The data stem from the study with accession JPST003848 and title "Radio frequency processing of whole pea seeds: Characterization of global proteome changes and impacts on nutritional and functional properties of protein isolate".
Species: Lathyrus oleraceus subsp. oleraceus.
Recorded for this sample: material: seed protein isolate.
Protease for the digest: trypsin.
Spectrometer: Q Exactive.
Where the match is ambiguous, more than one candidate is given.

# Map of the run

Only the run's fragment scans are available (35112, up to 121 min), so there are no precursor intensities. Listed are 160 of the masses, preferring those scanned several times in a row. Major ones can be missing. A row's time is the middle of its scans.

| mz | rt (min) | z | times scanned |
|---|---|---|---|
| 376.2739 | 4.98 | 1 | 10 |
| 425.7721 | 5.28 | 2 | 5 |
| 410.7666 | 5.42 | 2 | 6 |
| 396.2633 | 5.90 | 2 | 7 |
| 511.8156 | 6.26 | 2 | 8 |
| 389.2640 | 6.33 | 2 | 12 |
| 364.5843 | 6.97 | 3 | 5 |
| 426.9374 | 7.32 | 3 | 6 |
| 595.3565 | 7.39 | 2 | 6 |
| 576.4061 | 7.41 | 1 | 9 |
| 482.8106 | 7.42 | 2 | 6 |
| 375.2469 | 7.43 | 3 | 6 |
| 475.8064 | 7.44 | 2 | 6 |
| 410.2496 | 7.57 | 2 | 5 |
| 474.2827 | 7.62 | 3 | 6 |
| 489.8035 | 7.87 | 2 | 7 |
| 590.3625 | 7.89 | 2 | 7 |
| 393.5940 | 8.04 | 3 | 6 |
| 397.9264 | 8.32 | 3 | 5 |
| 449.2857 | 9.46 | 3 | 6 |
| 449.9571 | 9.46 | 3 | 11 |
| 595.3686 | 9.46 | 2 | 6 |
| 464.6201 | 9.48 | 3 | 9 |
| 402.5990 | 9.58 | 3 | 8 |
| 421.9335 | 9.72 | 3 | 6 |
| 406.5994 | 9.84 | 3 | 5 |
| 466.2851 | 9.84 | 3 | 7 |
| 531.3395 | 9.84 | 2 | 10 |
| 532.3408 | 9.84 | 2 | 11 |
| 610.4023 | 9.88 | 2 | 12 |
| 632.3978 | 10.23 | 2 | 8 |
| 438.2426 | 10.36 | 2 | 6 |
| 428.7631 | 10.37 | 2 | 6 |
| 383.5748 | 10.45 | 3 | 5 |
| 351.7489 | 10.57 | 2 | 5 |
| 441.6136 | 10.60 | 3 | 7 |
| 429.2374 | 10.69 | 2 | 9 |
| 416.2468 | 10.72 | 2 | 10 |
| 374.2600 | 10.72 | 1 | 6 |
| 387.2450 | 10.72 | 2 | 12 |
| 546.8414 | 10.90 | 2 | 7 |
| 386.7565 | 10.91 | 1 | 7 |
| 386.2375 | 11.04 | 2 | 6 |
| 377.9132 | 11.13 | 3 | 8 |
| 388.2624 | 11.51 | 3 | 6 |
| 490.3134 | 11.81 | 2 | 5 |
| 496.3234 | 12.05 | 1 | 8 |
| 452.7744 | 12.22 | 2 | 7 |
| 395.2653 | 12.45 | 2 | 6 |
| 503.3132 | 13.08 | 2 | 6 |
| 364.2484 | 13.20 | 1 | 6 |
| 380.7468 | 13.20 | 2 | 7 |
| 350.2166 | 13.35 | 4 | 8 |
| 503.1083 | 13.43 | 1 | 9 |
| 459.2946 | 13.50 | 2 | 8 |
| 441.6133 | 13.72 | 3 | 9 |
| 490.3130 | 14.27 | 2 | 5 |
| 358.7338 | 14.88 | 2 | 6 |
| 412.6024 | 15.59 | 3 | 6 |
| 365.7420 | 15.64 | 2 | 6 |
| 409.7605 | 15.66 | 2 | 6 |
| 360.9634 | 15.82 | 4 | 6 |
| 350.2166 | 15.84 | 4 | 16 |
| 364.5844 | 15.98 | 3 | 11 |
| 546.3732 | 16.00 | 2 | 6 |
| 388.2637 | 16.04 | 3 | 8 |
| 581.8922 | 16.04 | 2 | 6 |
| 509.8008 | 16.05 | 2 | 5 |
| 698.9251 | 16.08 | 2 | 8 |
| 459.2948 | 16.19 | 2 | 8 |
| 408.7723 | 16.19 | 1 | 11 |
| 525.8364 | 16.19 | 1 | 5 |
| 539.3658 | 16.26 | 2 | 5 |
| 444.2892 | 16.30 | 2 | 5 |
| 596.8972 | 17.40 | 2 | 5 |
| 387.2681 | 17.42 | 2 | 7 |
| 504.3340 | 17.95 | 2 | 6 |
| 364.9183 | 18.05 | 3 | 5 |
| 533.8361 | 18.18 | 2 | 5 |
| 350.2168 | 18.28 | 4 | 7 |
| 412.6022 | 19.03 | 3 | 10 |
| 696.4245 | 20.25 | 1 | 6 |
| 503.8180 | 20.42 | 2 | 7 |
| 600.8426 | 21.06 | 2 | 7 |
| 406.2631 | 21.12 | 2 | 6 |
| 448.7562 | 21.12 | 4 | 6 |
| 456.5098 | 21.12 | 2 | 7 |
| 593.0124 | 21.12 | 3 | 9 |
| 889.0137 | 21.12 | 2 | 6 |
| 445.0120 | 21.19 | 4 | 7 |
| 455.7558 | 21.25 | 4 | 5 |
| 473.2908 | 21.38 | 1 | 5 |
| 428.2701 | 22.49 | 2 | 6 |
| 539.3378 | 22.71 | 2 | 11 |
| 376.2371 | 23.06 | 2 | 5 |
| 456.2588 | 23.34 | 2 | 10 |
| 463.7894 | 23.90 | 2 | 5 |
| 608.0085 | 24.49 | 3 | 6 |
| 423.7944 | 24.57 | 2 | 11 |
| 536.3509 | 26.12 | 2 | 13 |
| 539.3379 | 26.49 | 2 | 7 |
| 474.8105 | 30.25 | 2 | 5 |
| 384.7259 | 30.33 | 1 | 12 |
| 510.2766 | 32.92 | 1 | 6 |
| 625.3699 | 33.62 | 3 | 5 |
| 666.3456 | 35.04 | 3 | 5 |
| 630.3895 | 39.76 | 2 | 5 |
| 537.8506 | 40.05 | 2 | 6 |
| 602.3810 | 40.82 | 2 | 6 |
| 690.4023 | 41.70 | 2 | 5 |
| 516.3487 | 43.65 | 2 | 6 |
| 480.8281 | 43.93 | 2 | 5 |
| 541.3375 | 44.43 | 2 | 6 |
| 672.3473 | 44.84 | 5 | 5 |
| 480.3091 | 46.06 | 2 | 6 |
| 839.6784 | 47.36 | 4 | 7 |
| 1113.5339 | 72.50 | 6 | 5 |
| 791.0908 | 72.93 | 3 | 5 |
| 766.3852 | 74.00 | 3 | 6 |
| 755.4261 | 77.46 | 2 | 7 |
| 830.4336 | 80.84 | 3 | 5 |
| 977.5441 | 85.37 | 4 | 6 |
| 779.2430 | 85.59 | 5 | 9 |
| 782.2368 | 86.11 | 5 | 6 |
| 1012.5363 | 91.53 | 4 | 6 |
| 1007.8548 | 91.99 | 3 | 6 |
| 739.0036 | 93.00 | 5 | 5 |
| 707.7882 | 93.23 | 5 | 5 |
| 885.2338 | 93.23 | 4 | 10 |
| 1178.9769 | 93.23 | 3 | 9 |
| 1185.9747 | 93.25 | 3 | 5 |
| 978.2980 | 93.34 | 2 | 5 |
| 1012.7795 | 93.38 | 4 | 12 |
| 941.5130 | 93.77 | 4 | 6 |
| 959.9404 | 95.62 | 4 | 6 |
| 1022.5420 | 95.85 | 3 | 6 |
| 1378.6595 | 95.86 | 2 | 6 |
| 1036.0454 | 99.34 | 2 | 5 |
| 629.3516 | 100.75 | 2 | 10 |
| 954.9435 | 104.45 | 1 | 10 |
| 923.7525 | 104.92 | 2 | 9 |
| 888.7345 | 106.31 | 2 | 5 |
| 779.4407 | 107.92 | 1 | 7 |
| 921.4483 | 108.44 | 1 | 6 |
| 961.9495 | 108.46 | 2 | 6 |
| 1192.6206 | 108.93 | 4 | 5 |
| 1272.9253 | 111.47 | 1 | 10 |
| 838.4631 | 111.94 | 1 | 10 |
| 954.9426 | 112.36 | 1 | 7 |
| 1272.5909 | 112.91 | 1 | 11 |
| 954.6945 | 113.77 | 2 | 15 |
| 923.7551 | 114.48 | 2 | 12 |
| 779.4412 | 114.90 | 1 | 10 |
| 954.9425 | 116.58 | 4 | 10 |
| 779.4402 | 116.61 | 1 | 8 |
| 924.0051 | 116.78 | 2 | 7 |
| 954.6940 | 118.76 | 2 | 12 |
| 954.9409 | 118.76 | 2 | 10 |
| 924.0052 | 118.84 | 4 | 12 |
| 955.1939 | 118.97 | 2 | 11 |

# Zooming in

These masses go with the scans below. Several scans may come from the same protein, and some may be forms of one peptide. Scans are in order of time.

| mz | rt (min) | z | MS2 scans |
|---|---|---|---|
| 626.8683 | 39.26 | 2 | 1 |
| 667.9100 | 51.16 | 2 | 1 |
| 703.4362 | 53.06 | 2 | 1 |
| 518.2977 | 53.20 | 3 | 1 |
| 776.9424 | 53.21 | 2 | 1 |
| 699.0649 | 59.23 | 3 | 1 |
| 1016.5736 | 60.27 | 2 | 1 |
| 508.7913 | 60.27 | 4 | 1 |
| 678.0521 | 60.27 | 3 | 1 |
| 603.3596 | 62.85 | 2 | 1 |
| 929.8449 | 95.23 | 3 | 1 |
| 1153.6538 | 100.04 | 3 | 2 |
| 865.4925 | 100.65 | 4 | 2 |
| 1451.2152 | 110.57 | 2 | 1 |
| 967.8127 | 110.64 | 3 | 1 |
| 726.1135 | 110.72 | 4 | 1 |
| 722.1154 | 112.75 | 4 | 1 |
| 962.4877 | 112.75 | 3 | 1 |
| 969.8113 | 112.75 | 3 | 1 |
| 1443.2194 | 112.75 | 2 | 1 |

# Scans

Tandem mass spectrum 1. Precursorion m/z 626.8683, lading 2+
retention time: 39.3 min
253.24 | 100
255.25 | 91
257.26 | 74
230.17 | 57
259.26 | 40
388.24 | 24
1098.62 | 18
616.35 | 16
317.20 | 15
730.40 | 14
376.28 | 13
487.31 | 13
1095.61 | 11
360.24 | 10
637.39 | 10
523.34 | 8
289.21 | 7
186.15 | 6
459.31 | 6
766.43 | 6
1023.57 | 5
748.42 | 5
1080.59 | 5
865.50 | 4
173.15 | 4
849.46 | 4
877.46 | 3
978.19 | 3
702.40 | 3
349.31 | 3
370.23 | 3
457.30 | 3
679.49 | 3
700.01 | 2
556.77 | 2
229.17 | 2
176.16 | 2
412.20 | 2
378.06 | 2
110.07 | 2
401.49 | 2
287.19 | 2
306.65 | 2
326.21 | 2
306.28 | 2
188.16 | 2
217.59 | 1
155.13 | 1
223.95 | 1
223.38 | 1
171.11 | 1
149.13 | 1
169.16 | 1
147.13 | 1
Annotated peaks: {"y1 +K(+229.16)": 376.28, "y2 +F": 523.34, "y3 +N": 637.39, "y4 +E": 766.43, "y5 +V": 865.50, "b1 +(+229.16)-S": 317.20, "b2 +A": 388.24, "b3 +V": 487.31, "b4 +E": 616.35, "b5 +N": 730.40, "b6 +F": 877.46, "y4-H2O": 748.42, "b2-H2O": 370.23, "a1": 289.21, "a2": 360.24, "a3": 459.31, "a5": 702.40, "a6": 849.46, "whole tag": 230.17}
Candidates:
* (+229.16)-SAVENFK(+229.16) (0.99)

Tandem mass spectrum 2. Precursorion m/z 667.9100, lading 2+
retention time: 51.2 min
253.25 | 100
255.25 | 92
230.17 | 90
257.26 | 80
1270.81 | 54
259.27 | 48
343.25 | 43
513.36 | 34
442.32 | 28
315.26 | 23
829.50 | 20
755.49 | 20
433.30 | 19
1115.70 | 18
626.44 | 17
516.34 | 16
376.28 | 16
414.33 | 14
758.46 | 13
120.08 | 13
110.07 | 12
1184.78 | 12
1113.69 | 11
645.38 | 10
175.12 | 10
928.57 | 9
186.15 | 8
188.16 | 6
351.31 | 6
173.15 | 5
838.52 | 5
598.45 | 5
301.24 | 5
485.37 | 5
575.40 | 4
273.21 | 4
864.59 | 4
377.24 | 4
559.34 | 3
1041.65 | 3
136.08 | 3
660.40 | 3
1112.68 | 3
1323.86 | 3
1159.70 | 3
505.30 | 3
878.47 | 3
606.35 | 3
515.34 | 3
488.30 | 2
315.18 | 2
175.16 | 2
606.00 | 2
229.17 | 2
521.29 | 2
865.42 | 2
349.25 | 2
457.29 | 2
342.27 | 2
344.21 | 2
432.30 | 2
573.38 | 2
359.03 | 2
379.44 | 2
Annotated peaks: {"y1 +K(+229.16)": 376.28, "y2 +G": 433.30, "b1 +(+229.16)-L": 343.25, "b2 +V": 442.32, "b3 +A": 513.36, "b4 +L": 626.44, "b5 +E": 755.49, "y3-CH4SO": 516.34, "y4-CH4SO": 645.38, "y5-CH4SO": 758.46, "y6-CH4SO": 829.50, "y7-CH4SO": 928.57, "b6-CH4SO": 838.52, "a1": 315.26, "a2": 414.33, "a3": 485.37, "a4": 598.45, "whole tag": 230.17}
Candidates:
* (+229.16)-LVALEM(+15.99)GK(+229.16) (0.99)

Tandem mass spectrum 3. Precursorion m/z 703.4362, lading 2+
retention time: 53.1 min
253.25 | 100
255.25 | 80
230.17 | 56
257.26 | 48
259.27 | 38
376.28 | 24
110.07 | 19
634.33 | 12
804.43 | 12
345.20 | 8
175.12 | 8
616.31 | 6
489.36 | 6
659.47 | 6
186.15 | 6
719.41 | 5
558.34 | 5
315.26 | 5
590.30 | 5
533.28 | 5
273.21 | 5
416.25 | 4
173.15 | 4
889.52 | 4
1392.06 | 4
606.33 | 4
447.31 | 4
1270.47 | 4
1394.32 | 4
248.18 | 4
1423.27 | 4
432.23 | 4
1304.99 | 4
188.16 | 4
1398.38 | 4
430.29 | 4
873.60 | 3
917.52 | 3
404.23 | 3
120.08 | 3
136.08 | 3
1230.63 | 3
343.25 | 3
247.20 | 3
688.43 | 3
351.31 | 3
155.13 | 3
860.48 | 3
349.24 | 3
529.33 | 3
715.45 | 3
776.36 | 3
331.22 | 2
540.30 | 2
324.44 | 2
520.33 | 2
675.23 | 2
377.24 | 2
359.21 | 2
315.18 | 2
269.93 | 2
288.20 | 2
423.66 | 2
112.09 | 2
Annotated peaks: {"y1 +K(+229.16)": 376.28, "y2 +I": 489.36, "y4 +GL": 659.47, "y6 +TI": 873.60, "b1 +(+229.16)-D": 345.20, "b2 +S": 432.23, "b3 +T": 533.28, "b4 +T": 634.33, "b6 +IG": 804.43, "b7 +L": 917.52, "b4-H2O": 616.31, "a2": 404.23, "a4": 606.33, "a7": 889.52, "whole tag": 230.17}
Candidates:
* (+229.16)-DSTTIGLIK(+229.16) (0.99)

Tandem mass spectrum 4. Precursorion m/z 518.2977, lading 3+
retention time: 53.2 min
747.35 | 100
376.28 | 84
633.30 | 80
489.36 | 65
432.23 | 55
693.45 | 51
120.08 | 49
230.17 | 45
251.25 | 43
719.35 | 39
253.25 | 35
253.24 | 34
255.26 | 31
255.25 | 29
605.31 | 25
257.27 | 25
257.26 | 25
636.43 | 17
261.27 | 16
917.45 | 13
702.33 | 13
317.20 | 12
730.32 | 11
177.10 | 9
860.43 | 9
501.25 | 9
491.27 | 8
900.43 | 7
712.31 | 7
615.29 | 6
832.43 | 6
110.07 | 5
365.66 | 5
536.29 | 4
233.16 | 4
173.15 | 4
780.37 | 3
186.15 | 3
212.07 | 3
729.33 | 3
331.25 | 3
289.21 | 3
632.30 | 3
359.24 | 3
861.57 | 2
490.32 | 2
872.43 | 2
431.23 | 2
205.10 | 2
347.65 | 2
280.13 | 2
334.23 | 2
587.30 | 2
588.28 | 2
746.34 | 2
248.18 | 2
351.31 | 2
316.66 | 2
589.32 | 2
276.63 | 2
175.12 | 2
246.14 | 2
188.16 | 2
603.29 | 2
Annotated peaks: {"y1 +K(+229.16)": 376.28, "y2 +L": 489.36, "y3 +F": 636.43, "y4 +G": 693.45, "b1 +(+229.16)-S": 317.20, "b2 +D": 432.23, "b4 +SN": 633.30, "b5 +N": 747.35, "b6 +L": 860.43, "b7 +G": 917.45, "b3-H2O": 501.25, "b4-H2O": 615.29, "b5-H2O": 729.33, "b5-NH3": 730.32, "b7-NH3": 900.43, "a1": 289.21, "a3": 491.27, "a4": 605.31, "a5": 719.35, "a6": 832.43, "internal-GF-CO": 177.10, "internal-GF": 205.10, "immonium F": 120.08, "whole tag": 230.17}
Candidates:
* (+229.16)-SDSNNLGFLK(+229.16) (0.99)

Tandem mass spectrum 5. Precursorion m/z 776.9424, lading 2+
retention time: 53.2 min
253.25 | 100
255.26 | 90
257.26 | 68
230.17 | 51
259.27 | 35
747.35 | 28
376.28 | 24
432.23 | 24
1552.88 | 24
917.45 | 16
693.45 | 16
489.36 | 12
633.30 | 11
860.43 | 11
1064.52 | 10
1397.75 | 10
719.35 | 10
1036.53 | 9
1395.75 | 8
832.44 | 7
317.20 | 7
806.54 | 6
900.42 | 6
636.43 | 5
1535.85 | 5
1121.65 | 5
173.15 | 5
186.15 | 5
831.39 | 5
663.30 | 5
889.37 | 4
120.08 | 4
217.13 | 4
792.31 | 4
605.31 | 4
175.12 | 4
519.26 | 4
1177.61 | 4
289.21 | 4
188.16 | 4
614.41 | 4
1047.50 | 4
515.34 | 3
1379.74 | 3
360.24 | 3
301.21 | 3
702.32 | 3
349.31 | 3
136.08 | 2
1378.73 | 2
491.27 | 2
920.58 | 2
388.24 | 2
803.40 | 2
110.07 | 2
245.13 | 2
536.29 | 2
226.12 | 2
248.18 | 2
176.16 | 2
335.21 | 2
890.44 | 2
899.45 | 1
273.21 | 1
Same neutral mass as scan 4, in a different charge state and at about the same time. Shared peaks include that scan's b4, b5, b6, b7, y1, y2, y3 and y4.
Annotated peaks: {"y1 +K(+229.16)": 376.28, "y2 +L": 489.36, "y3 +F": 636.43, "y4 +G": 693.45, "y5 +L": 806.54, "y6 +N": 920.58, "y8 +SN": 1121.65, "b1 +(+229.16)-S": 317.20, "b2 +D": 432.23, "b3 +S": 519.26, "b4 +N": 633.30, "b5 +N": 747.35, "b6 +L": 860.43, "b7 +G": 917.45, "b8 +F": 1064.52, "b9 +L": 1177.61, "b8-NH3": 1047.50, "a1": 289.21, "a3": 491.27, "a4": 605.31, "a5": 719.35, "a6": 832.44, "a8": 1036.53, "precursor": 1552.88, "immonium F": 120.08, "whole tag": 230.17}
Candidates:
* (+229.16)-SDSNNLGFLK(+229.16) (0.99)

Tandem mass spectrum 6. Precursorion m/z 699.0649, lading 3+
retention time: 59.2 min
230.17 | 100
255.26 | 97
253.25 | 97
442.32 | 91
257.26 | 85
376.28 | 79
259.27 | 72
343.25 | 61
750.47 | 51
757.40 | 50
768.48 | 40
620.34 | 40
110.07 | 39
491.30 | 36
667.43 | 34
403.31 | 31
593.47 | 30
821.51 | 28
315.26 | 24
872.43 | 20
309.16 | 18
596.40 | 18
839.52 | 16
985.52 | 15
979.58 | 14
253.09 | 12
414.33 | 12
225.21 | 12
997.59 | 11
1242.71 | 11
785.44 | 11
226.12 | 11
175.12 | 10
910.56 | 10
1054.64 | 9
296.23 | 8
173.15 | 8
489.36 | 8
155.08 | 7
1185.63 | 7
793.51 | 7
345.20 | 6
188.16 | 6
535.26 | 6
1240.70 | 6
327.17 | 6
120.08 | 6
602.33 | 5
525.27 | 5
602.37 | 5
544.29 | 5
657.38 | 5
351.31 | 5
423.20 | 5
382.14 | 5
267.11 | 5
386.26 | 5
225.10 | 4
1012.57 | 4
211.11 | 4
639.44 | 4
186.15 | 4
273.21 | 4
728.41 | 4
Annotated peaks: {"y1 +K(+229.16)": 376.28, "y2 +D": 491.30, "y3 +E": 620.34, "y4 +H": 757.40, "y5 +D": 872.43, "y6 +L": 985.52, "y8 +SL": 1185.63, "b1 +(+229.16)-L": 343.25, "b2 +V": 442.32, "b4 +PG": 596.40, "b5 +A": 667.43, "b6 +T": 768.48, "b7 +A": 839.52, "b8 +A": 910.56, "b9 +S": 997.59, "y3-H2O": 602.33, "b6-H2O": 750.47, "b7-H2O": 821.51, "b9-H2O": 979.58, "a1": 315.26, "a2": 414.33, "a5": 639.44, "internal-PG": 155.08, "internal-DH-CO": 225.10, "internal-PGA": 226.12, "internal-DH": 253.09, "internal-HE": 267.11, "internal-PGAT": 327.17, "internal-DHE": 382.14, "immonium H": 110.07, "whole tag": 230.17}
Candidates:
* (+229.16)-LVPGATAASLLDHEDK(+229.16) (0.99)

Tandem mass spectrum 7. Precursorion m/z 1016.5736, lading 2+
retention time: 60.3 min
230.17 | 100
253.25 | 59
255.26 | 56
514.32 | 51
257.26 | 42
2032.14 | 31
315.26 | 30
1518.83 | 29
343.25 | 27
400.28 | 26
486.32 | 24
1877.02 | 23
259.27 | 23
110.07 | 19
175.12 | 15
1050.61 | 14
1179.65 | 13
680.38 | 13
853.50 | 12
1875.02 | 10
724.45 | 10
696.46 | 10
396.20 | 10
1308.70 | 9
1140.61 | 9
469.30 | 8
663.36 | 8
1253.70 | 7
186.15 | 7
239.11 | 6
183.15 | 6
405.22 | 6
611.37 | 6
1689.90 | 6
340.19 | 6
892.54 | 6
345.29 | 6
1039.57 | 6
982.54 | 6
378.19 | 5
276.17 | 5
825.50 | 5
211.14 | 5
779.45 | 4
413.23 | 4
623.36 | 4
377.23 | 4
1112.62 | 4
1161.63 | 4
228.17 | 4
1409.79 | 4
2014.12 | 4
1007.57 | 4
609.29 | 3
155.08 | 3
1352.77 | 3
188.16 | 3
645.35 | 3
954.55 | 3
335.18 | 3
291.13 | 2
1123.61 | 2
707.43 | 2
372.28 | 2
Annotated peaks: {"y1 +R": 175.12, "y2 +T": 276.17, "y3 +H": 413.23, "y5 +PL": 623.36, "y6 +G": 680.38, "y7 +V": 779.45, "y8 +L": 892.54, "y10 +GT": 1050.61, "y11 +E": 1179.65, "y12 +E": 1308.70, "y14 +PL": 1518.83, "y16 +GN": 1689.90, "b1 +(+229.16)-I": 343.25, "b2 +G": 400.28, "b3 +N": 514.32, "b4 +P": 611.37, "b5 +L": 724.45, "b6 +E": 853.50, "b7 +E": 982.54, "b8 +G": 1039.57, "b9 +T": 1140.61, "b10 +L": 1253.70, "b11 +V": 1352.77, "b12 +G": 1409.79, "y3-NH3": 396.20, "y6-NH3": 663.36, "y11-H2O": 1161.63, "b5-NH3": 707.43, "a1": 315.26, "a2": 372.28, "a3": 486.32, "a5": 696.46, "a6": 825.50, "a7": 954.55, "a9": 1112.62, "precursor-H2O++": 1007.57, "precursor": 2032.14, "internal-GP": 155.08, "internal-PL-CO": 183.15, "internal-PL": 211.14, "internal-HT": 239.11, "internal-PLE": 340.19, "internal-GPLH": 405.22, "immonium H": 110.07, "whole tag": 230.17}
Candidates:
* (+229.16)-IGNPLEEGTLVGPLHTR (0.99)

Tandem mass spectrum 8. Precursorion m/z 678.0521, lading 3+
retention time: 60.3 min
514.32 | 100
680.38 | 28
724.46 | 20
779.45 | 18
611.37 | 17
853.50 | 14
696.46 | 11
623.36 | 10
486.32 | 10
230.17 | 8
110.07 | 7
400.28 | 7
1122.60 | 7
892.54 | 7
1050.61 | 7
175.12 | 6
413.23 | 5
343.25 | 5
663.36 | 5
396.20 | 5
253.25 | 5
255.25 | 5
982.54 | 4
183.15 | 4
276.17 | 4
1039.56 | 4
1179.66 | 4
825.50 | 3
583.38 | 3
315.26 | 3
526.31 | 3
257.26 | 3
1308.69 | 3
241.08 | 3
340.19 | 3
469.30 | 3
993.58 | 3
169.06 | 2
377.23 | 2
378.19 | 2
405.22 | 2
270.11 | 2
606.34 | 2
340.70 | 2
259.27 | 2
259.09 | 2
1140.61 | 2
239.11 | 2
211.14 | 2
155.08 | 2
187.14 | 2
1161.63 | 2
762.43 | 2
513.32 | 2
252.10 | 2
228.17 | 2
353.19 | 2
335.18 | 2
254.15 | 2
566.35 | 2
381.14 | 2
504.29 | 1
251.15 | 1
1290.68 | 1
The same neutral mass as scan 7, at another charge and at about the same time. Recurring here: scan 7's y3, y5, y6, y7, y8, y10, y11 and y12.
Annotated peaks: {"y1 +R": 175.12, "y2 +T": 276.17, "y3 +H": 413.23, "y4 +L": 526.31, "y5 +P": 623.36, "y6 +G": 680.38, "y6++": 340.70, "y7 +V": 779.45, "y8 +L": 892.54, "y9 +T": 993.58, "y10 +G": 1050.61, "y11 +E": 1179.66, "y12 +E": 1308.69, "b1 +(+229.16)-I": 343.25, "b2 +G": 400.28, "b3 +N": 514.32, "b4 +P": 611.37, "b5 +L": 724.46, "b6 +E": 853.50, "b7 +E": 982.54, "b8 +G": 1039.56, "b9 +T": 1140.61, "y3-NH3": 396.20, "y5-NH3": 606.34, "y6-NH3": 663.36, "y7-NH3": 762.43, "y11-H2O": 1161.63, "y12-H2O": 1290.68, "b9-H2O": 1122.60, "a1": 315.26, "a3": 486.32, "a4": 583.38, "a5": 696.46, "a6": 825.50, "internal-GP": 155.08, "internal-PL-CO": 183.15, "internal-PL": 211.14, "internal-HT": 239.11, "internal-EE-H2O": 241.08, "internal-LH": 251.15, "internal-VGP": 254.15, "internal-EE": 259.09, "internal-PLE": 340.19, "internal-GPLH": 405.22, "immonium H": 110.07, "whole tag": 230.17}
Candidates:
* (+229.16)-IGNPLEEGTLVGPLHTR (0.99)

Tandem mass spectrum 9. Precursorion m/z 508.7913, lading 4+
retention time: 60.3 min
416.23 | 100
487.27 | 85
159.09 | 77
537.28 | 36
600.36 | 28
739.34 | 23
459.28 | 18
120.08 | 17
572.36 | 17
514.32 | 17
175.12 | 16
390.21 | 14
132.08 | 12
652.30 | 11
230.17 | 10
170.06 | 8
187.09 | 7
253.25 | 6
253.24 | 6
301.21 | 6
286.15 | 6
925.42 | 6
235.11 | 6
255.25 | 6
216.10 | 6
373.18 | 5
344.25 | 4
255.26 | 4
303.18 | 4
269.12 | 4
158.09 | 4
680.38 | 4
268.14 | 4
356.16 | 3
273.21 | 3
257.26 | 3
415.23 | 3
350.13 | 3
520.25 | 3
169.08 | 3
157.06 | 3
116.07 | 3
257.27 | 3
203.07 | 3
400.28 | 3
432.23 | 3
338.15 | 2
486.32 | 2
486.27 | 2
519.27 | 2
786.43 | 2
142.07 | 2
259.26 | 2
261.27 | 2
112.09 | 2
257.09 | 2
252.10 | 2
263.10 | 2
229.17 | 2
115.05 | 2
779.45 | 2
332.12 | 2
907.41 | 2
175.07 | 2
The same neutral mass as scan 8, at another charge and at about the same time. The peaks in common include scan 8's b2, b3, y1, y6 and y7.
Annotated peaks: {"y1 +R": 175.12, "y6": 680.38, "y7 +V": 779.45, "b2 +(+229.16)-IG": 400.28, "b3 +N": 514.32, "y1-NH3": 158.09, "y5-H2O++": 303.18, "a3": 486.32, "immonium R-NH3": 112.09, "whole tag": 230.17}
Candidates:
* (+229.16)-IGNPLEEGTLVGPLHTR (0.90)
Likely co-fragmented peptide: (+229.16)-ADAIWSDFSQR, charge 3, m/z 508.93; its peaks: y3 390.21, b2 416.23, b3 487.27, y4 537.28, b4 600.36, y5 652.30, y6 739.34, b5 786.43, y7 925.42

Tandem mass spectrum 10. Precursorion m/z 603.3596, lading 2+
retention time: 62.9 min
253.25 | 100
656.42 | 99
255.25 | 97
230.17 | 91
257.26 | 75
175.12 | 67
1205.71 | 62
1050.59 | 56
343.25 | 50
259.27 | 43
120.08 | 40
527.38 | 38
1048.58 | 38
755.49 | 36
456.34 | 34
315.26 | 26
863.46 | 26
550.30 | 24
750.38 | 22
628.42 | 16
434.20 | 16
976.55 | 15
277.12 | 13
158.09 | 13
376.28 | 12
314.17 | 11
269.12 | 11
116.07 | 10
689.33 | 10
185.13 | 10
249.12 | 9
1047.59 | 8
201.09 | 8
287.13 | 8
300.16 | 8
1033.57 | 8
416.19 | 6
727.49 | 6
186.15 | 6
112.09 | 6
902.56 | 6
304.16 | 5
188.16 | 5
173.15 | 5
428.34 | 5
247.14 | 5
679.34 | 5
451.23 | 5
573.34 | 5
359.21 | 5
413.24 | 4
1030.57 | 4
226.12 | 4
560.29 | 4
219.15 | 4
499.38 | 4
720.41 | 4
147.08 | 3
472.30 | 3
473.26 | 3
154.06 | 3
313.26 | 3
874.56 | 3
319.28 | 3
Annotated peaks: {"y1 +R": 175.12, "y2 +E": 304.16, "y3 +F": 451.23, "y4 +V": 550.30, "y5 +E": 679.34, "y6 +A": 750.38, "y7 +I": 863.46, "b1 +(+229.16)-L": 343.25, "b2 +I": 456.34, "b3 +A": 527.38, "b4 +E": 656.42, "b5 +V": 755.49, "b6 +F": 902.56, "y1-NH3": 158.09, "y2-NH3": 287.13, "y3-NH3": 434.20, "a1": 315.26, "a2": 428.34, "a3": 499.38, "a4": 628.42, "a5": 727.49, "a6": 874.56, "precursor": 1205.71, "internal-AEV": 300.16, "internal-IAE": 314.17, "internal-IAEV": 413.24, "immonium R-NH3": 112.09, "immonium F": 120.08, "whole tag": 230.17}
Candidates:
* (+229.16)-LIAEVFER (0.99)

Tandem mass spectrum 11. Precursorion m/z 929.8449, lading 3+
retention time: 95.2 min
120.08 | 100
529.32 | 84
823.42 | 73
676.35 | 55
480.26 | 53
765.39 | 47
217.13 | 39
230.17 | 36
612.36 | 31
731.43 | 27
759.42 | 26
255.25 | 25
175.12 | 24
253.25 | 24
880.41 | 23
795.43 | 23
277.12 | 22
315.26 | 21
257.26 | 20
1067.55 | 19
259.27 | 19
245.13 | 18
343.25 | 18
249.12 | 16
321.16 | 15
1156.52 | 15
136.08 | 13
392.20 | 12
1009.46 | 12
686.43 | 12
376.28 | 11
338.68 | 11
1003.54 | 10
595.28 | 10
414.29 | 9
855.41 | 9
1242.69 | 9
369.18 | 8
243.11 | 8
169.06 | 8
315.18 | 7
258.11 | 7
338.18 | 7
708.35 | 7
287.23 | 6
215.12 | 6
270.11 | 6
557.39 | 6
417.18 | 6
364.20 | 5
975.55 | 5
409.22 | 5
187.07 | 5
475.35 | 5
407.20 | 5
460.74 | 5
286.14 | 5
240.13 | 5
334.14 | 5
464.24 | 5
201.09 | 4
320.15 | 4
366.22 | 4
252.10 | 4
Annotated peaks: {"y1 +R": 175.12, "b3 +(+229.16)-TLL": 557.39, "b4 +E": 686.43, "b10": 1242.69, "whole tag": 230.17}
Candidates:
* (+229.16)-TLLELSGNNAIIVMDDADITLAVR with an M+1 precursor (0.40)
* (+229.16)-RTTPTSDSLPLSPPRNLVESAYR with an M+1 precursor (0.05)
More than one sequence is compatible with the scan.

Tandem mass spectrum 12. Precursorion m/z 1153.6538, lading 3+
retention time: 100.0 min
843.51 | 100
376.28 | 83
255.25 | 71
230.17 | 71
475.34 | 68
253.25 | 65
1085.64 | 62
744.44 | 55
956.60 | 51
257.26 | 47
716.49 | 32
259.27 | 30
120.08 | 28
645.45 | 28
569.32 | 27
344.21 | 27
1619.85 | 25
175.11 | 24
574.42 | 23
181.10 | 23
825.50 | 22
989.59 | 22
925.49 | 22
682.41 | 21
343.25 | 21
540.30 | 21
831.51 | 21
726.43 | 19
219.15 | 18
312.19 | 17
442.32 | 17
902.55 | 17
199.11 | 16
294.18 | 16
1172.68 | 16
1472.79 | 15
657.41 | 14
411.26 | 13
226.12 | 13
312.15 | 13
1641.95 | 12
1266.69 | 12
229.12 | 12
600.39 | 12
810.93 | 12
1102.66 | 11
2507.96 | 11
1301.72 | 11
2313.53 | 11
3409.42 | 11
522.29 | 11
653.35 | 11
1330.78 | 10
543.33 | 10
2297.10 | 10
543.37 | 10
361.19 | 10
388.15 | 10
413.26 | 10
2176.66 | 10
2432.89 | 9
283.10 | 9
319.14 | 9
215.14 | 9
Annotated peaks: {"y1 +K(+229.16)": 376.28, "y2 +V": 475.34, "y3 +V": 574.42, "y4 +A": 645.45, "y5 +A": 716.49, "y6 +D": 831.51, "y7 +A": 902.55, "y8 +S": 989.59, "y9 +I": 1102.66, "y11 +VE": 1330.78, "y14 +PTI": 1641.95, "b1 +(+229.16)-I": 343.25, "b2 +V": 442.32, "b3 +T": 543.37, "b4 +G": 600.39, "b5 +G": 657.41, "b6 +S": 744.44, "b7 +V": 843.51, "b8 +L": 956.60, "b9 +E": 1085.64, "b10 +S": 1172.68, "b11 +E": 1301.72, "b13 +GN": 1472.79, "b14 +F": 1619.85, "y9-NH3++": 543.33, "b6-H2O": 726.43, "b7-H2O": 825.50, "internal-PT-H2O": 181.10, "internal-PT": 199.11, "internal-TI": 215.14, "internal-VE": 229.12, "internal-PTI-H2O": 294.18, "internal-PTI": 312.19, "internal-GNF": 319.14, "internal-NFV": 361.19, "internal-SEGN": 388.15, "internal-VPTI": 411.26, "internal-PTIVE": 540.30, "immonium F": 120.08, "whole tag": 230.17}
Candidates:
* (+229.16)-IVTGGSVLESEGNFVVPTIVEISADAAVVK(+229.16) (0.99)

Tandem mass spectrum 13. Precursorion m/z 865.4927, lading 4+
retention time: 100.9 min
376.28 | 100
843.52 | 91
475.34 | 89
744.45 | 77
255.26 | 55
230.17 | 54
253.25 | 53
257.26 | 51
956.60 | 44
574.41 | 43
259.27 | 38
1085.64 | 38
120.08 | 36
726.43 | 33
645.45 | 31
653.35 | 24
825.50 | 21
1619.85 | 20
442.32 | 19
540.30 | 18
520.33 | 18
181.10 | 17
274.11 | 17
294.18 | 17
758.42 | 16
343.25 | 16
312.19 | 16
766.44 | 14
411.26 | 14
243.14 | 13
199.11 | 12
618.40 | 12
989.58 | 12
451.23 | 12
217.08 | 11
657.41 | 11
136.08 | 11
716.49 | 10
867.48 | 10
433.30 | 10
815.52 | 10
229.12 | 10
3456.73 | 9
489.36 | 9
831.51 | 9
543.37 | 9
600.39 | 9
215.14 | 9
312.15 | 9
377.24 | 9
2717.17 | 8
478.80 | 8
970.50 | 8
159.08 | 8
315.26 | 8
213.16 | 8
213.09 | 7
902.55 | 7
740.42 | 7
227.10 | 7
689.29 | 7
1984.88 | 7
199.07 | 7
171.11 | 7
The same neutral mass as scan 12, at another charge. Shared peaks include scan 12's y1, y2, y3, y4, y5, y6, y7 and y8.
Annotated peaks: {"y1 +K(+229.16)": 376.28, "y2 +V": 475.34, "y3 +V": 574.41, "y4 +A": 645.45, "y5 +A": 716.49, "y6 +D": 831.51, "y7 +A": 902.55, "y8 +S": 989.58, "b1 +(+229.16)-I": 343.25, "b2 +V": 442.32, "b3 +T": 543.37, "b4 +G": 600.39, "b5 +G": 657.41, "b6 +S": 744.45, "b7 +V": 843.52, "b8 +L": 956.60, "b9 +E": 1085.64, "b14": 1619.85, "b6-H2O": 726.43, "b7-H2O": 825.50, "a1": 315.26, "a7": 815.52, "internal-AV": 171.11, "internal-PT-H2O": 181.10, "internal-ES-H2O": 199.07, "internal-PT": 199.11, "internal-VL": 213.16, "internal-TI": 215.14, "internal-ES": 217.08, "internal-VE": 229.12, "internal-LE": 243.14, "internal-SEG": 274.11, "internal-PTI-H2O": 294.18, "internal-PTI": 312.19, "internal-VPTI": 411.26, "internal-PTIVE": 540.30, "immonium F": 120.08, "whole tag": 230.17}
Candidates:
* (+229.16)-IVTGGSVLESEGNFVVPTIVEISADAAVVK(+229.16) (0.99)

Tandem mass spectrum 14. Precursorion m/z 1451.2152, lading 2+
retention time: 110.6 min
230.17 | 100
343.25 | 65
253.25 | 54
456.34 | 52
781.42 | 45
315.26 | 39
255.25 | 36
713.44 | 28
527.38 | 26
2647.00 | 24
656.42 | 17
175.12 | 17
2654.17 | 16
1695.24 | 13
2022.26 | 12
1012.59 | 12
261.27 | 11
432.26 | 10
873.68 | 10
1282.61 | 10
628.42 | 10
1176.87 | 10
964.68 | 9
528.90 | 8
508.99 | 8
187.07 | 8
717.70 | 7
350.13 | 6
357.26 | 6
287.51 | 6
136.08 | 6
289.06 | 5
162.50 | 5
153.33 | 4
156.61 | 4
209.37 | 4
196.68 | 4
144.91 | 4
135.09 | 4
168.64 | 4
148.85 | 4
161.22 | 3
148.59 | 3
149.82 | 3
Annotated peaks: {"y1 +R": 175.12, "y4 +GLS": 432.26, "y7 +YSV": 781.42, "b1 +[+229.1629]-I": 343.25, "b2 +L": 456.34, "b3 +A": 527.38, "b4 +E": 656.42, "b5 +G": 713.44, "b8 +IGE": 1012.59, "a1": 315.26, "a4": 628.42, "internal-EG": 187.07, "immonium Y": 136.08, "whole tag": 230.17}
Candidates:
* [+229.1629]-ILAEGIGEVQEIIDM[+15.9949]C[+45.9877]DYSVGLSR (0.90)

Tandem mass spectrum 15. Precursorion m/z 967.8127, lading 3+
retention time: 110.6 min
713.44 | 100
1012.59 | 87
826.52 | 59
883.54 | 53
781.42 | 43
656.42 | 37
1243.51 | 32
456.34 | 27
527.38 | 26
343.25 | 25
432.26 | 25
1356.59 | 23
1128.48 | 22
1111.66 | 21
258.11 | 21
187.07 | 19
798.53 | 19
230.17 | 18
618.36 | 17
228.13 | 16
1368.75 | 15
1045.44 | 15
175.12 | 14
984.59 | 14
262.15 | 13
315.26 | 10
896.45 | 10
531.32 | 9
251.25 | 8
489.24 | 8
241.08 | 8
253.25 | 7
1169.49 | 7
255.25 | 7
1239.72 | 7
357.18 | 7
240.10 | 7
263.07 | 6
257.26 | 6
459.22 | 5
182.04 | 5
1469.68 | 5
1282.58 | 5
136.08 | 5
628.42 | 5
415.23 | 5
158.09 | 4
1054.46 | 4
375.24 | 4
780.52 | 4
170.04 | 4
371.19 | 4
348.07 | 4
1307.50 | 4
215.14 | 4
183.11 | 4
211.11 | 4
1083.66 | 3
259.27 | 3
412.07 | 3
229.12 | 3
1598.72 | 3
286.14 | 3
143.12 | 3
Same neutral mass as scan 14, at another charge and at about the same time. Recurring here: scan 14's b2, b3, b4, b5, b8, y1, y4 and y7.
Annotated peaks: {"y1 +R": 175.12, "y2 +S": 262.15, "y3 +L": 375.24, "y4 +G": 432.26, "y5 +V": 531.32, "y6 +S": 618.36, "y7 +Y": 781.42, "y8 +D": 896.45, "y9 +C[+45.9877]": 1045.44, "y11 +DM[+15.9949]": 1307.50, "b1 +[+229.1629]-I": 343.25, "b2 +L": 456.34, "b3 +A": 527.38, "b4 +E": 656.42, "b5 +G": 713.44, "b6 +I": 826.52, "b7 +G": 883.54, "b8 +E": 1012.59, "b9 +V": 1111.66, "b10 +Q": 1239.72, "b11 +E": 1368.75, "y1-NH3": 158.09, "y4-NH3": 415.23, "y10-CH4SO": 1128.48, "y11-CH4SO": 1243.51, "y12-CH4SO": 1356.59, "y13-CH4SO": 1469.68, "y14-CH4SO": 1598.72, "a1": 315.26, "a4": 628.42, "a6": 798.53, "a8": 984.59, "a9": 1083.66, "internal-EG": 187.07, "internal-EV-H2O": 211.11, "internal-VQ": 228.13, "internal-EV": 229.12, "internal-QE-H2O": 240.10, "internal-QE": 258.11, "internal-DM[+15.9949]": 263.07, "internal-GEV": 286.14, "internal-EVQ": 357.18, "internal-QEI": 371.19, "internal-DM[+15.9949]C[+45.9877]": 412.07, "internal-IIDM[+15.9949]": 489.24, "immonium Y": 136.08, "whole tag": 230.17}
Candidates:
* [+229.1629]-ILAEGIGEVQEIIDM[+15.9949]C[+45.9877]DYSVGLSR (0.90)

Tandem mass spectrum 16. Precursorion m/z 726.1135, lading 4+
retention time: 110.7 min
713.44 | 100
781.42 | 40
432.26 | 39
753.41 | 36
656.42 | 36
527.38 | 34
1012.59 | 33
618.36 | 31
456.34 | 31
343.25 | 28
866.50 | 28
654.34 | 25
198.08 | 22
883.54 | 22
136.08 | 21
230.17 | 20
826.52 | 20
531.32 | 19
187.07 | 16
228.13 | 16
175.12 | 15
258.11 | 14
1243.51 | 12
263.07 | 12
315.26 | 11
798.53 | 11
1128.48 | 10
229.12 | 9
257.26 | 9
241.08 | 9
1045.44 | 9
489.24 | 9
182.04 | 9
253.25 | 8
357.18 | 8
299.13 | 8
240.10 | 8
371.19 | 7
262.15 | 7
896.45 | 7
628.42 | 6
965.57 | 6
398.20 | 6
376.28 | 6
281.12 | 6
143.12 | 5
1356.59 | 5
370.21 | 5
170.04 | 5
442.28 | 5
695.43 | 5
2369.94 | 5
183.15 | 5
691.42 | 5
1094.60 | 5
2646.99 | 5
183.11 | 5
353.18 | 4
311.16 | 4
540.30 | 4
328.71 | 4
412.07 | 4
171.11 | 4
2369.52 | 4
The same neutral mass as scan 15, in a different charge state and at about the same time. Recurring here: scan 15's y1, y2, y4, y5, y6, y7, y8 and y9.
Annotated peaks: {"y1 +R": 175.12, "y2 +S": 262.15, "y4 +GL": 432.26, "y5 +V": 531.32, "y6 +S": 618.36, "y7 +Y": 781.42, "y8 +D": 896.45, "y9 +C[+45.9877]": 1045.44, "b1 +[+229.1629]-I": 343.25, "b2 +L": 456.34, "b3 +A": 527.38, "b4 +E": 656.42, "b5 +G": 713.44, "b6 +I": 826.52, "b7 +G": 883.54, "b8 +E": 1012.59, "y10-CH4SO": 1128.48, "y11-CH4SO": 1243.51, "y12-CH4SO": 1356.59, "b5-H2O": 695.43, "a1": 315.26, "a4": 628.42, "a6": 798.53, "internal-GI-CO": 143.12, "internal-GI": 171.11, "internal-EG": 187.07, "internal-VQ": 228.13, "internal-EV": 229.12, "internal-QE-H2O": 240.10, "internal-QE": 258.11, "internal-DM[+15.9949]": 263.07, "internal-QEI-H2O": 353.18, "internal-EVQ": 357.18, "internal-QEI": 371.19, "internal-DM[+15.9949]C[+45.9877]": 412.07, "internal-IIDM[+15.9949]": 489.24, "immonium Y": 136.08, "whole tag": 230.17}
Candidates:
* [+229.1629]-ILAEGIGEVQEIIDM[+15.9949]C[+45.9877]DYSVGLSR (0.90)
Likely co-fragmented peptide: (+229.16)-FYNVLVEELPSNVAELL, charge 3, m/z 726.74; its peaks: b2 540.30, b3 654.34, b4 753.41, b5 866.50, b6 965.57, b7 1094.60

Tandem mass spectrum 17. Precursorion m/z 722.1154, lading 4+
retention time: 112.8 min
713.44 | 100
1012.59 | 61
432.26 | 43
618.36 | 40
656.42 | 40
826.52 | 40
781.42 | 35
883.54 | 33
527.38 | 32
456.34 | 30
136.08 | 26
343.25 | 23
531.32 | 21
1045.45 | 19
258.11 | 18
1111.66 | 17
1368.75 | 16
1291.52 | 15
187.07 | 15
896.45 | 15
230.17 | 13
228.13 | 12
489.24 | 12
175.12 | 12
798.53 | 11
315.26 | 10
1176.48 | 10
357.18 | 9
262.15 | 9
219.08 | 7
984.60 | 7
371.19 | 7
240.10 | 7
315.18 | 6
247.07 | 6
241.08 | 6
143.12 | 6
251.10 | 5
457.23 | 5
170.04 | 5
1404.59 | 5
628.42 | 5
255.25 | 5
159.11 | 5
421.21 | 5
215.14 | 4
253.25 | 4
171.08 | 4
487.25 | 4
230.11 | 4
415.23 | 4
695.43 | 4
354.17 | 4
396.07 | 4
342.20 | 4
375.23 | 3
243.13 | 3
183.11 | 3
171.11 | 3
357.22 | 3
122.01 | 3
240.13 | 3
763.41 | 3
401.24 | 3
Against scan 14, this peptide measures about 15.98 Da lighter. The peaks in common include scan 14's b2, b3, b4, b5, b8, y1, y4 and y7.
Annotated peaks: {"y1 +R": 175.12, "y2 +S": 262.15, "y3 +L": 375.23, "y4 +G": 432.26, "y5 +V": 531.32, "y6 +S": 618.36, "y7 +Y": 781.42, "y8 +D": 896.45, "y9 +C[+45.9877]": 1045.45, "y10 +M": 1176.48, "y11 +D": 1291.52, "y12 +I": 1404.59, "b1 +[+229.1629]-I": 343.25, "b2 +L": 456.34, "b3 +A": 527.38, "b4 +E": 656.42, "b5 +G": 713.44, "b6 +I": 826.52, "b7 +G": 883.54, "b8 +E": 1012.59, "b9 +V": 1111.66, "b11 +QE": 1368.75, "y3-H2O": 357.22, "y4-NH3": 415.23, "y7-H2O": 763.41, "b5-H2O": 695.43, "a1": 315.26, "a4": 628.42, "a6": 798.53, "a8": 984.60, "internal-GI-CO": 143.12, "internal-GI": 171.11, "internal-EG": 187.07, "internal-EI-CO": 215.14, "internal-DM-CO": 219.08, "internal-VQ": 228.13, "internal-QE-CO": 230.11, "internal-QE-H2O": 240.10, "internal-EI": 243.13, "internal-DM": 247.07, "internal-YS": 251.10, "internal-QE": 258.11, "internal-IID": 342.20, "internal-EVQ": 357.18, "internal-QEI": 371.19, "internal-DMC[+45.9877]": 396.07, "immonium Y": 136.08, "whole tag": 230.17}
Candidates:
* [+229.1629]-ILAEGIGEVQEIIDMC[+45.9877]DYSVGLSR (0.90)

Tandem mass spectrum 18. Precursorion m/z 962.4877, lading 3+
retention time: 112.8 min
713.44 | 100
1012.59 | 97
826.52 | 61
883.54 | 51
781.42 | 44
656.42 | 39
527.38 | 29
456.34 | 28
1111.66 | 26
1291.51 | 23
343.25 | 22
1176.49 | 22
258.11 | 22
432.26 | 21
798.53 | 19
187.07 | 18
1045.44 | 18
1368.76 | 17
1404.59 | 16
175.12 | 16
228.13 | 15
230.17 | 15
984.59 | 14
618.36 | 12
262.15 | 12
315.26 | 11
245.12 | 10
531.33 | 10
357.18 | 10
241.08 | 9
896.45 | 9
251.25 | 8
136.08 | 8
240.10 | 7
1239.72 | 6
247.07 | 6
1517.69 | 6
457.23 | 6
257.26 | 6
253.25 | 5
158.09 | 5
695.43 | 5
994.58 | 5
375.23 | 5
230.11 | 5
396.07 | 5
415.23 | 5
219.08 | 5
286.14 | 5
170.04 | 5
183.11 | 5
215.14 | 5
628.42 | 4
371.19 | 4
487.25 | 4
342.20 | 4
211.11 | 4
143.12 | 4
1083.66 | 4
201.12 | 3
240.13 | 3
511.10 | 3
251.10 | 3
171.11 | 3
The same neutral mass as scan 17, in a different charge state and at about the same time. Recurring here: scan 17's y5, y6, y7, y8, y9, y10, y11 and y12.
Annotated peaks: {"y1 +R": 175.12, "y2 +S": 262.15, "y3 +L": 375.23, "y4 +G": 432.26, "y5 +V": 531.33, "y6 +S": 618.36, "y7 +Y": 781.42, "y8 +D": 896.45, "y9 +C[+45.9877]": 1045.44, "y10 +M": 1176.49, "y11 +D": 1291.51, "y12 +I": 1404.59, "y13 +I": 1517.69, "b1 +[+229.1629]-I": 343.25, "b2 +L": 456.34, "b3 +A": 527.38, "b4 +E": 656.42, "b5 +G": 713.44, "b6 +I": 826.52, "b7 +G": 883.54, "b8 +E": 1012.59, "b9 +V": 1111.66, "b10 +Q": 1239.72, "b11 +E": 1368.76, "y1-NH3": 158.09, "y2-NH3": 245.12, "y4-NH3": 415.23, "b5-H2O": 695.43, "b8-H2O": 994.58, "a1": 315.26, "a4": 628.42, "a6": 798.53, "a8": 984.59, "a9": 1083.66, "internal-GI-CO": 143.12, "internal-GI": 171.11, "internal-LS-H2O": 183.11, "internal-EG": 187.07, "internal-LS": 201.12, "internal-DM-CO": 219.08, "internal-VQ": 228.13, "internal-QE-CO": 230.11, "internal-QE-H2O": 240.10, "internal-DM": 247.07, "internal-YS": 251.10, "internal-QE": 258.11, "internal-GEV": 286.14, "internal-IID": 342.20, "internal-EVQ": 357.18, "internal-QEI": 371.19, "internal-DMC[+45.9877]": 396.07, "internal-DMC[+45.9877]D": 511.10, "immonium Y": 136.08, "whole tag": 230.17}
Candidates:
* [+229.1629]-ILAEGIGEVQEIIDMC[+45.9877]DYSVGLSR (0.90)

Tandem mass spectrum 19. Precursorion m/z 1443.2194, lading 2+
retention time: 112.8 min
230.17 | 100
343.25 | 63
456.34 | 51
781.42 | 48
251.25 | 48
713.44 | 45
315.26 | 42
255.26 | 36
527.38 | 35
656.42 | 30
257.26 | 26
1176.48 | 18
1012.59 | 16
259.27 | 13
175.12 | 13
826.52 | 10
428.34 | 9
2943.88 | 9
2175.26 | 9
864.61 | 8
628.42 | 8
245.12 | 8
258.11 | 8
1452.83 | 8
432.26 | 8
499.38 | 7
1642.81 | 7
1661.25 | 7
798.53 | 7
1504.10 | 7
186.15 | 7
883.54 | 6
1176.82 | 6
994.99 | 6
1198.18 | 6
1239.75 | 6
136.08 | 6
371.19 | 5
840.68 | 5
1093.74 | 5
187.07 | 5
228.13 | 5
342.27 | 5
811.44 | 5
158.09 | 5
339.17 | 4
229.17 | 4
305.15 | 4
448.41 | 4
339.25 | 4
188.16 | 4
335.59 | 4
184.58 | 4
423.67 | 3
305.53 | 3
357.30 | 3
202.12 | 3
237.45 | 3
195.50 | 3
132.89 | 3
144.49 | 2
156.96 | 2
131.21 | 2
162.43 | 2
The same neutral mass as scan 17, at another charge and at about the same time. Recurring here: that scan's b5, b6, b7, b8, y1, y4, y7 and y10.
Annotated peaks: {"y1 +R": 175.12, "y4 +GLS": 432.26, "y7 +YSV": 781.42, "y10 +MC[+45.9877]D": 1176.48, "b1 +[+229.1629]-I": 343.25, "b2 +L": 456.34, "b3 +A": 527.38, "b4 +E": 656.42, "b5 +G": 713.44, "b6 +I": 826.52, "b7 +G": 883.54, "b8 +E": 1012.59, "y1-NH3": 158.09, "y2-NH3": 245.12, "a1": 315.26, "a2": 428.34, "a3": 499.38, "a4": 628.42, "a6": 798.53, "internal-EG": 187.07, "internal-VQ": 228.13, "internal-QE": 258.11, "internal-QEI": 371.19, "immonium Y": 136.08, "whole tag": 230.17}
Candidates:
* [+229.1629]-ILAEGIGEVQEIIDMC[+45.9877]DYSVGLSR (0.90)

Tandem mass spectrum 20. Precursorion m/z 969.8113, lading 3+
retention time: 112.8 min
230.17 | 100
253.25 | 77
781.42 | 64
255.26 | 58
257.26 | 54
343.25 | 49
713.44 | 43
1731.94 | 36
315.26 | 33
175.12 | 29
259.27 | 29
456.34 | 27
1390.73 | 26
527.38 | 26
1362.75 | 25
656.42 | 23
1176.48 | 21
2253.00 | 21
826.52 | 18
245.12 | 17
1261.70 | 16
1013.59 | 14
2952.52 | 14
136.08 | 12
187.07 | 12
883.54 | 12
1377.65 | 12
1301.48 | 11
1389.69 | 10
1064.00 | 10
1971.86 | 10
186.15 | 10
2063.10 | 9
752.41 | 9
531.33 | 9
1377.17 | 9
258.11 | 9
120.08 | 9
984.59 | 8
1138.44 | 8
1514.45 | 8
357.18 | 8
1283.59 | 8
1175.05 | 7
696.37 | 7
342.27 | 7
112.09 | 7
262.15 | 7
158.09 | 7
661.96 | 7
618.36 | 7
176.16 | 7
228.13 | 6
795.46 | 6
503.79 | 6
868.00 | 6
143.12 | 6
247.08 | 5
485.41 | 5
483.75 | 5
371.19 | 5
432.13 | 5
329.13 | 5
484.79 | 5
Annotated peaks: {"y1 +R": 175.12, "y2 +S": 262.15, "y5 +VGL": 531.33, "y6 +S": 618.36, "y7 +Y": 781.42, "y10 +MC[+45.9877]D": 1176.48, "b1 +[+229.1629]-I": 343.25, "b2 +L": 456.34, "b3 +A": 527.38, "b4 +E": 656.42, "b5 +G": 713.44, "b6 +I": 826.52, "b7 +G": 883.54, "b10 +E[+21.9819]VQ": 1261.70, "b11 +E": 1390.73, "b14 +IID": 1731.94, "y1-NH3": 158.09, "y2-NH3": 245.12, "a1": 315.26, "a11": 1362.75, "internal-EG": 187.07, "internal-VQ": 228.13, "internal-DM": 247.08, "internal-QE": 258.11, "internal-VQE": 357.18, "internal-QEI": 371.19, "immonium R-NH3": 112.09, "immonium Y": 136.08, "whole tag": 230.17}
Candidates:
* (+229.16)-ILAEGIGEVQEIIDMC(+45.99)DYSVGLSR with a sodium ion in place of a proton (+21.982 Da) (unlocalised) (0.40)

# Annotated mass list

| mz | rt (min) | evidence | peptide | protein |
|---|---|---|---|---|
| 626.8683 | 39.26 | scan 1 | (+229.16)-SAVENFK(+229.16) | Aldehyde dehydrogenase family 7 member A1 (P25795) |
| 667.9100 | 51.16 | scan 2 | (+229.16)-LVALEM(+15.99)GK(+229.16) | Aldehyde dehydrogenase family 7 member A1 (P25795) |
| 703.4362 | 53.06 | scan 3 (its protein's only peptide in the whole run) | (+229.16)-DSTTIGLIK(+229.16) | V-type proton ATPase subunit a (A0A9D4VTH7) (rests on one peptide) |
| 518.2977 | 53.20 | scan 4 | (+229.16)-SDSNNLGFLK(+229.16) | Aldehyde dehydrogenase family 7 member A1 (P25795) |
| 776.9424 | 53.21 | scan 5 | (+229.16)-SDSNNLGFLK(+229.16) | Aldehyde dehydrogenase family 7 member A1 (P25795) |
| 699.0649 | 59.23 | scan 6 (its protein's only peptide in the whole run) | (+229.16)-LVPGATAASLLDHEDK(+229.16) | Amine oxidase (A0A9D4WPS3) (rests on one peptide) |
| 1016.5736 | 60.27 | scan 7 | (+229.16)-IGNPLEEGTLVGPLHTR | Aldehyde dehydrogenase family 7 member A1 (P25795) |
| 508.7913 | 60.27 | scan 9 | (+229.16)-IGNPLEEGTLVGPLHTR | Aldehyde dehydrogenase family 7 member A1 (P25795) |
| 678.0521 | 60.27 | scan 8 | (+229.16)-IGNPLEEGTLVGPLHTR | Aldehyde dehydrogenase family 7 member A1 (P25795) |
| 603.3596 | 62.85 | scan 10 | (+229.16)-LIAEVFER | Aldehyde dehydrogenase family 7 member A1 (P25795) |
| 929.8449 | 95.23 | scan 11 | (+229.16)-TLLELSGNNAIIVMDDADITLAVR with an M+1 precursor (only a guess) | Aldehyde dehydrogenase family 7 member A1 (P25795), if the peptide is right |
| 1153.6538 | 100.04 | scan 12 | (+229.16)-IVTGGSVLESEGNFVVPTIVEISADAAVVK(+229.16) | Aldehyde dehydrogenase family 7 member A1 (P25795) |
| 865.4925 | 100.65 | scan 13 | (+229.16)-IVTGGSVLESEGNFVVPTIVEISADAAVVK(+229.16) | Aldehyde dehydrogenase family 7 member A1 (P25795) |
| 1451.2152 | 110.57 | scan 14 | [+229.1629]-ILAEGIGEVQEIIDM[+15.9949]C[+45.9877]DYSVGLSR | Aldehyde dehydrogenase family 7 member A1 (P25795) |
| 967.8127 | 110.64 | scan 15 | [+229.1629]-ILAEGIGEVQEIIDM[+15.9949]C[+45.9877]DYSVGLSR | Aldehyde dehydrogenase family 7 member A1 (P25795) |
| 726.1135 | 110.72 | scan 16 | [+229.1629]-ILAEGIGEVQEIIDM[+15.9949]C[+45.9877]DYSVGLSR | Aldehyde dehydrogenase family 7 member A1 (P25795) |
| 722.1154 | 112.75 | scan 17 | [+229.1629]-ILAEGIGEVQEIIDMC[+45.9877]DYSVGLSR | Aldehyde dehydrogenase family 7 member A1 (P25795) |
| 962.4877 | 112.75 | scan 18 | [+229.1629]-ILAEGIGEVQEIIDMC[+45.9877]DYSVGLSR | Aldehyde dehydrogenase family 7 member A1 (P25795) |
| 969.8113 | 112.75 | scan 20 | (+229.16)-ILAEGIGEVQEIIDMC(+45.99)DYSVGLSR and a sodium ion in place of a proton (+21.982 Da), position not fixed by the fragments (only a guess) | Aldehyde dehydrogenase family 7 member A1 (P25795), if the peptide is right |
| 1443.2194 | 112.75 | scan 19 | [+229.1629]-ILAEGIGEVQEIIDMC[+45.9877]DYSVGLSR | Aldehyde dehydrogenase family 7 member A1 (P25795) |

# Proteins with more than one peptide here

- Scans 1, 2, 4, 5, 7, 8, 9, 10, 12, 13, 14, 15, 16, 17, 18 and 19: 7 peptides of Aldehyde dehydrogenase family 7 member A1 (P25795). These scans cover residues 3-12, 101-132, 203-210, 329-352 and 365-394 of its 508 residues. Scans 11 and 20 may belong here too.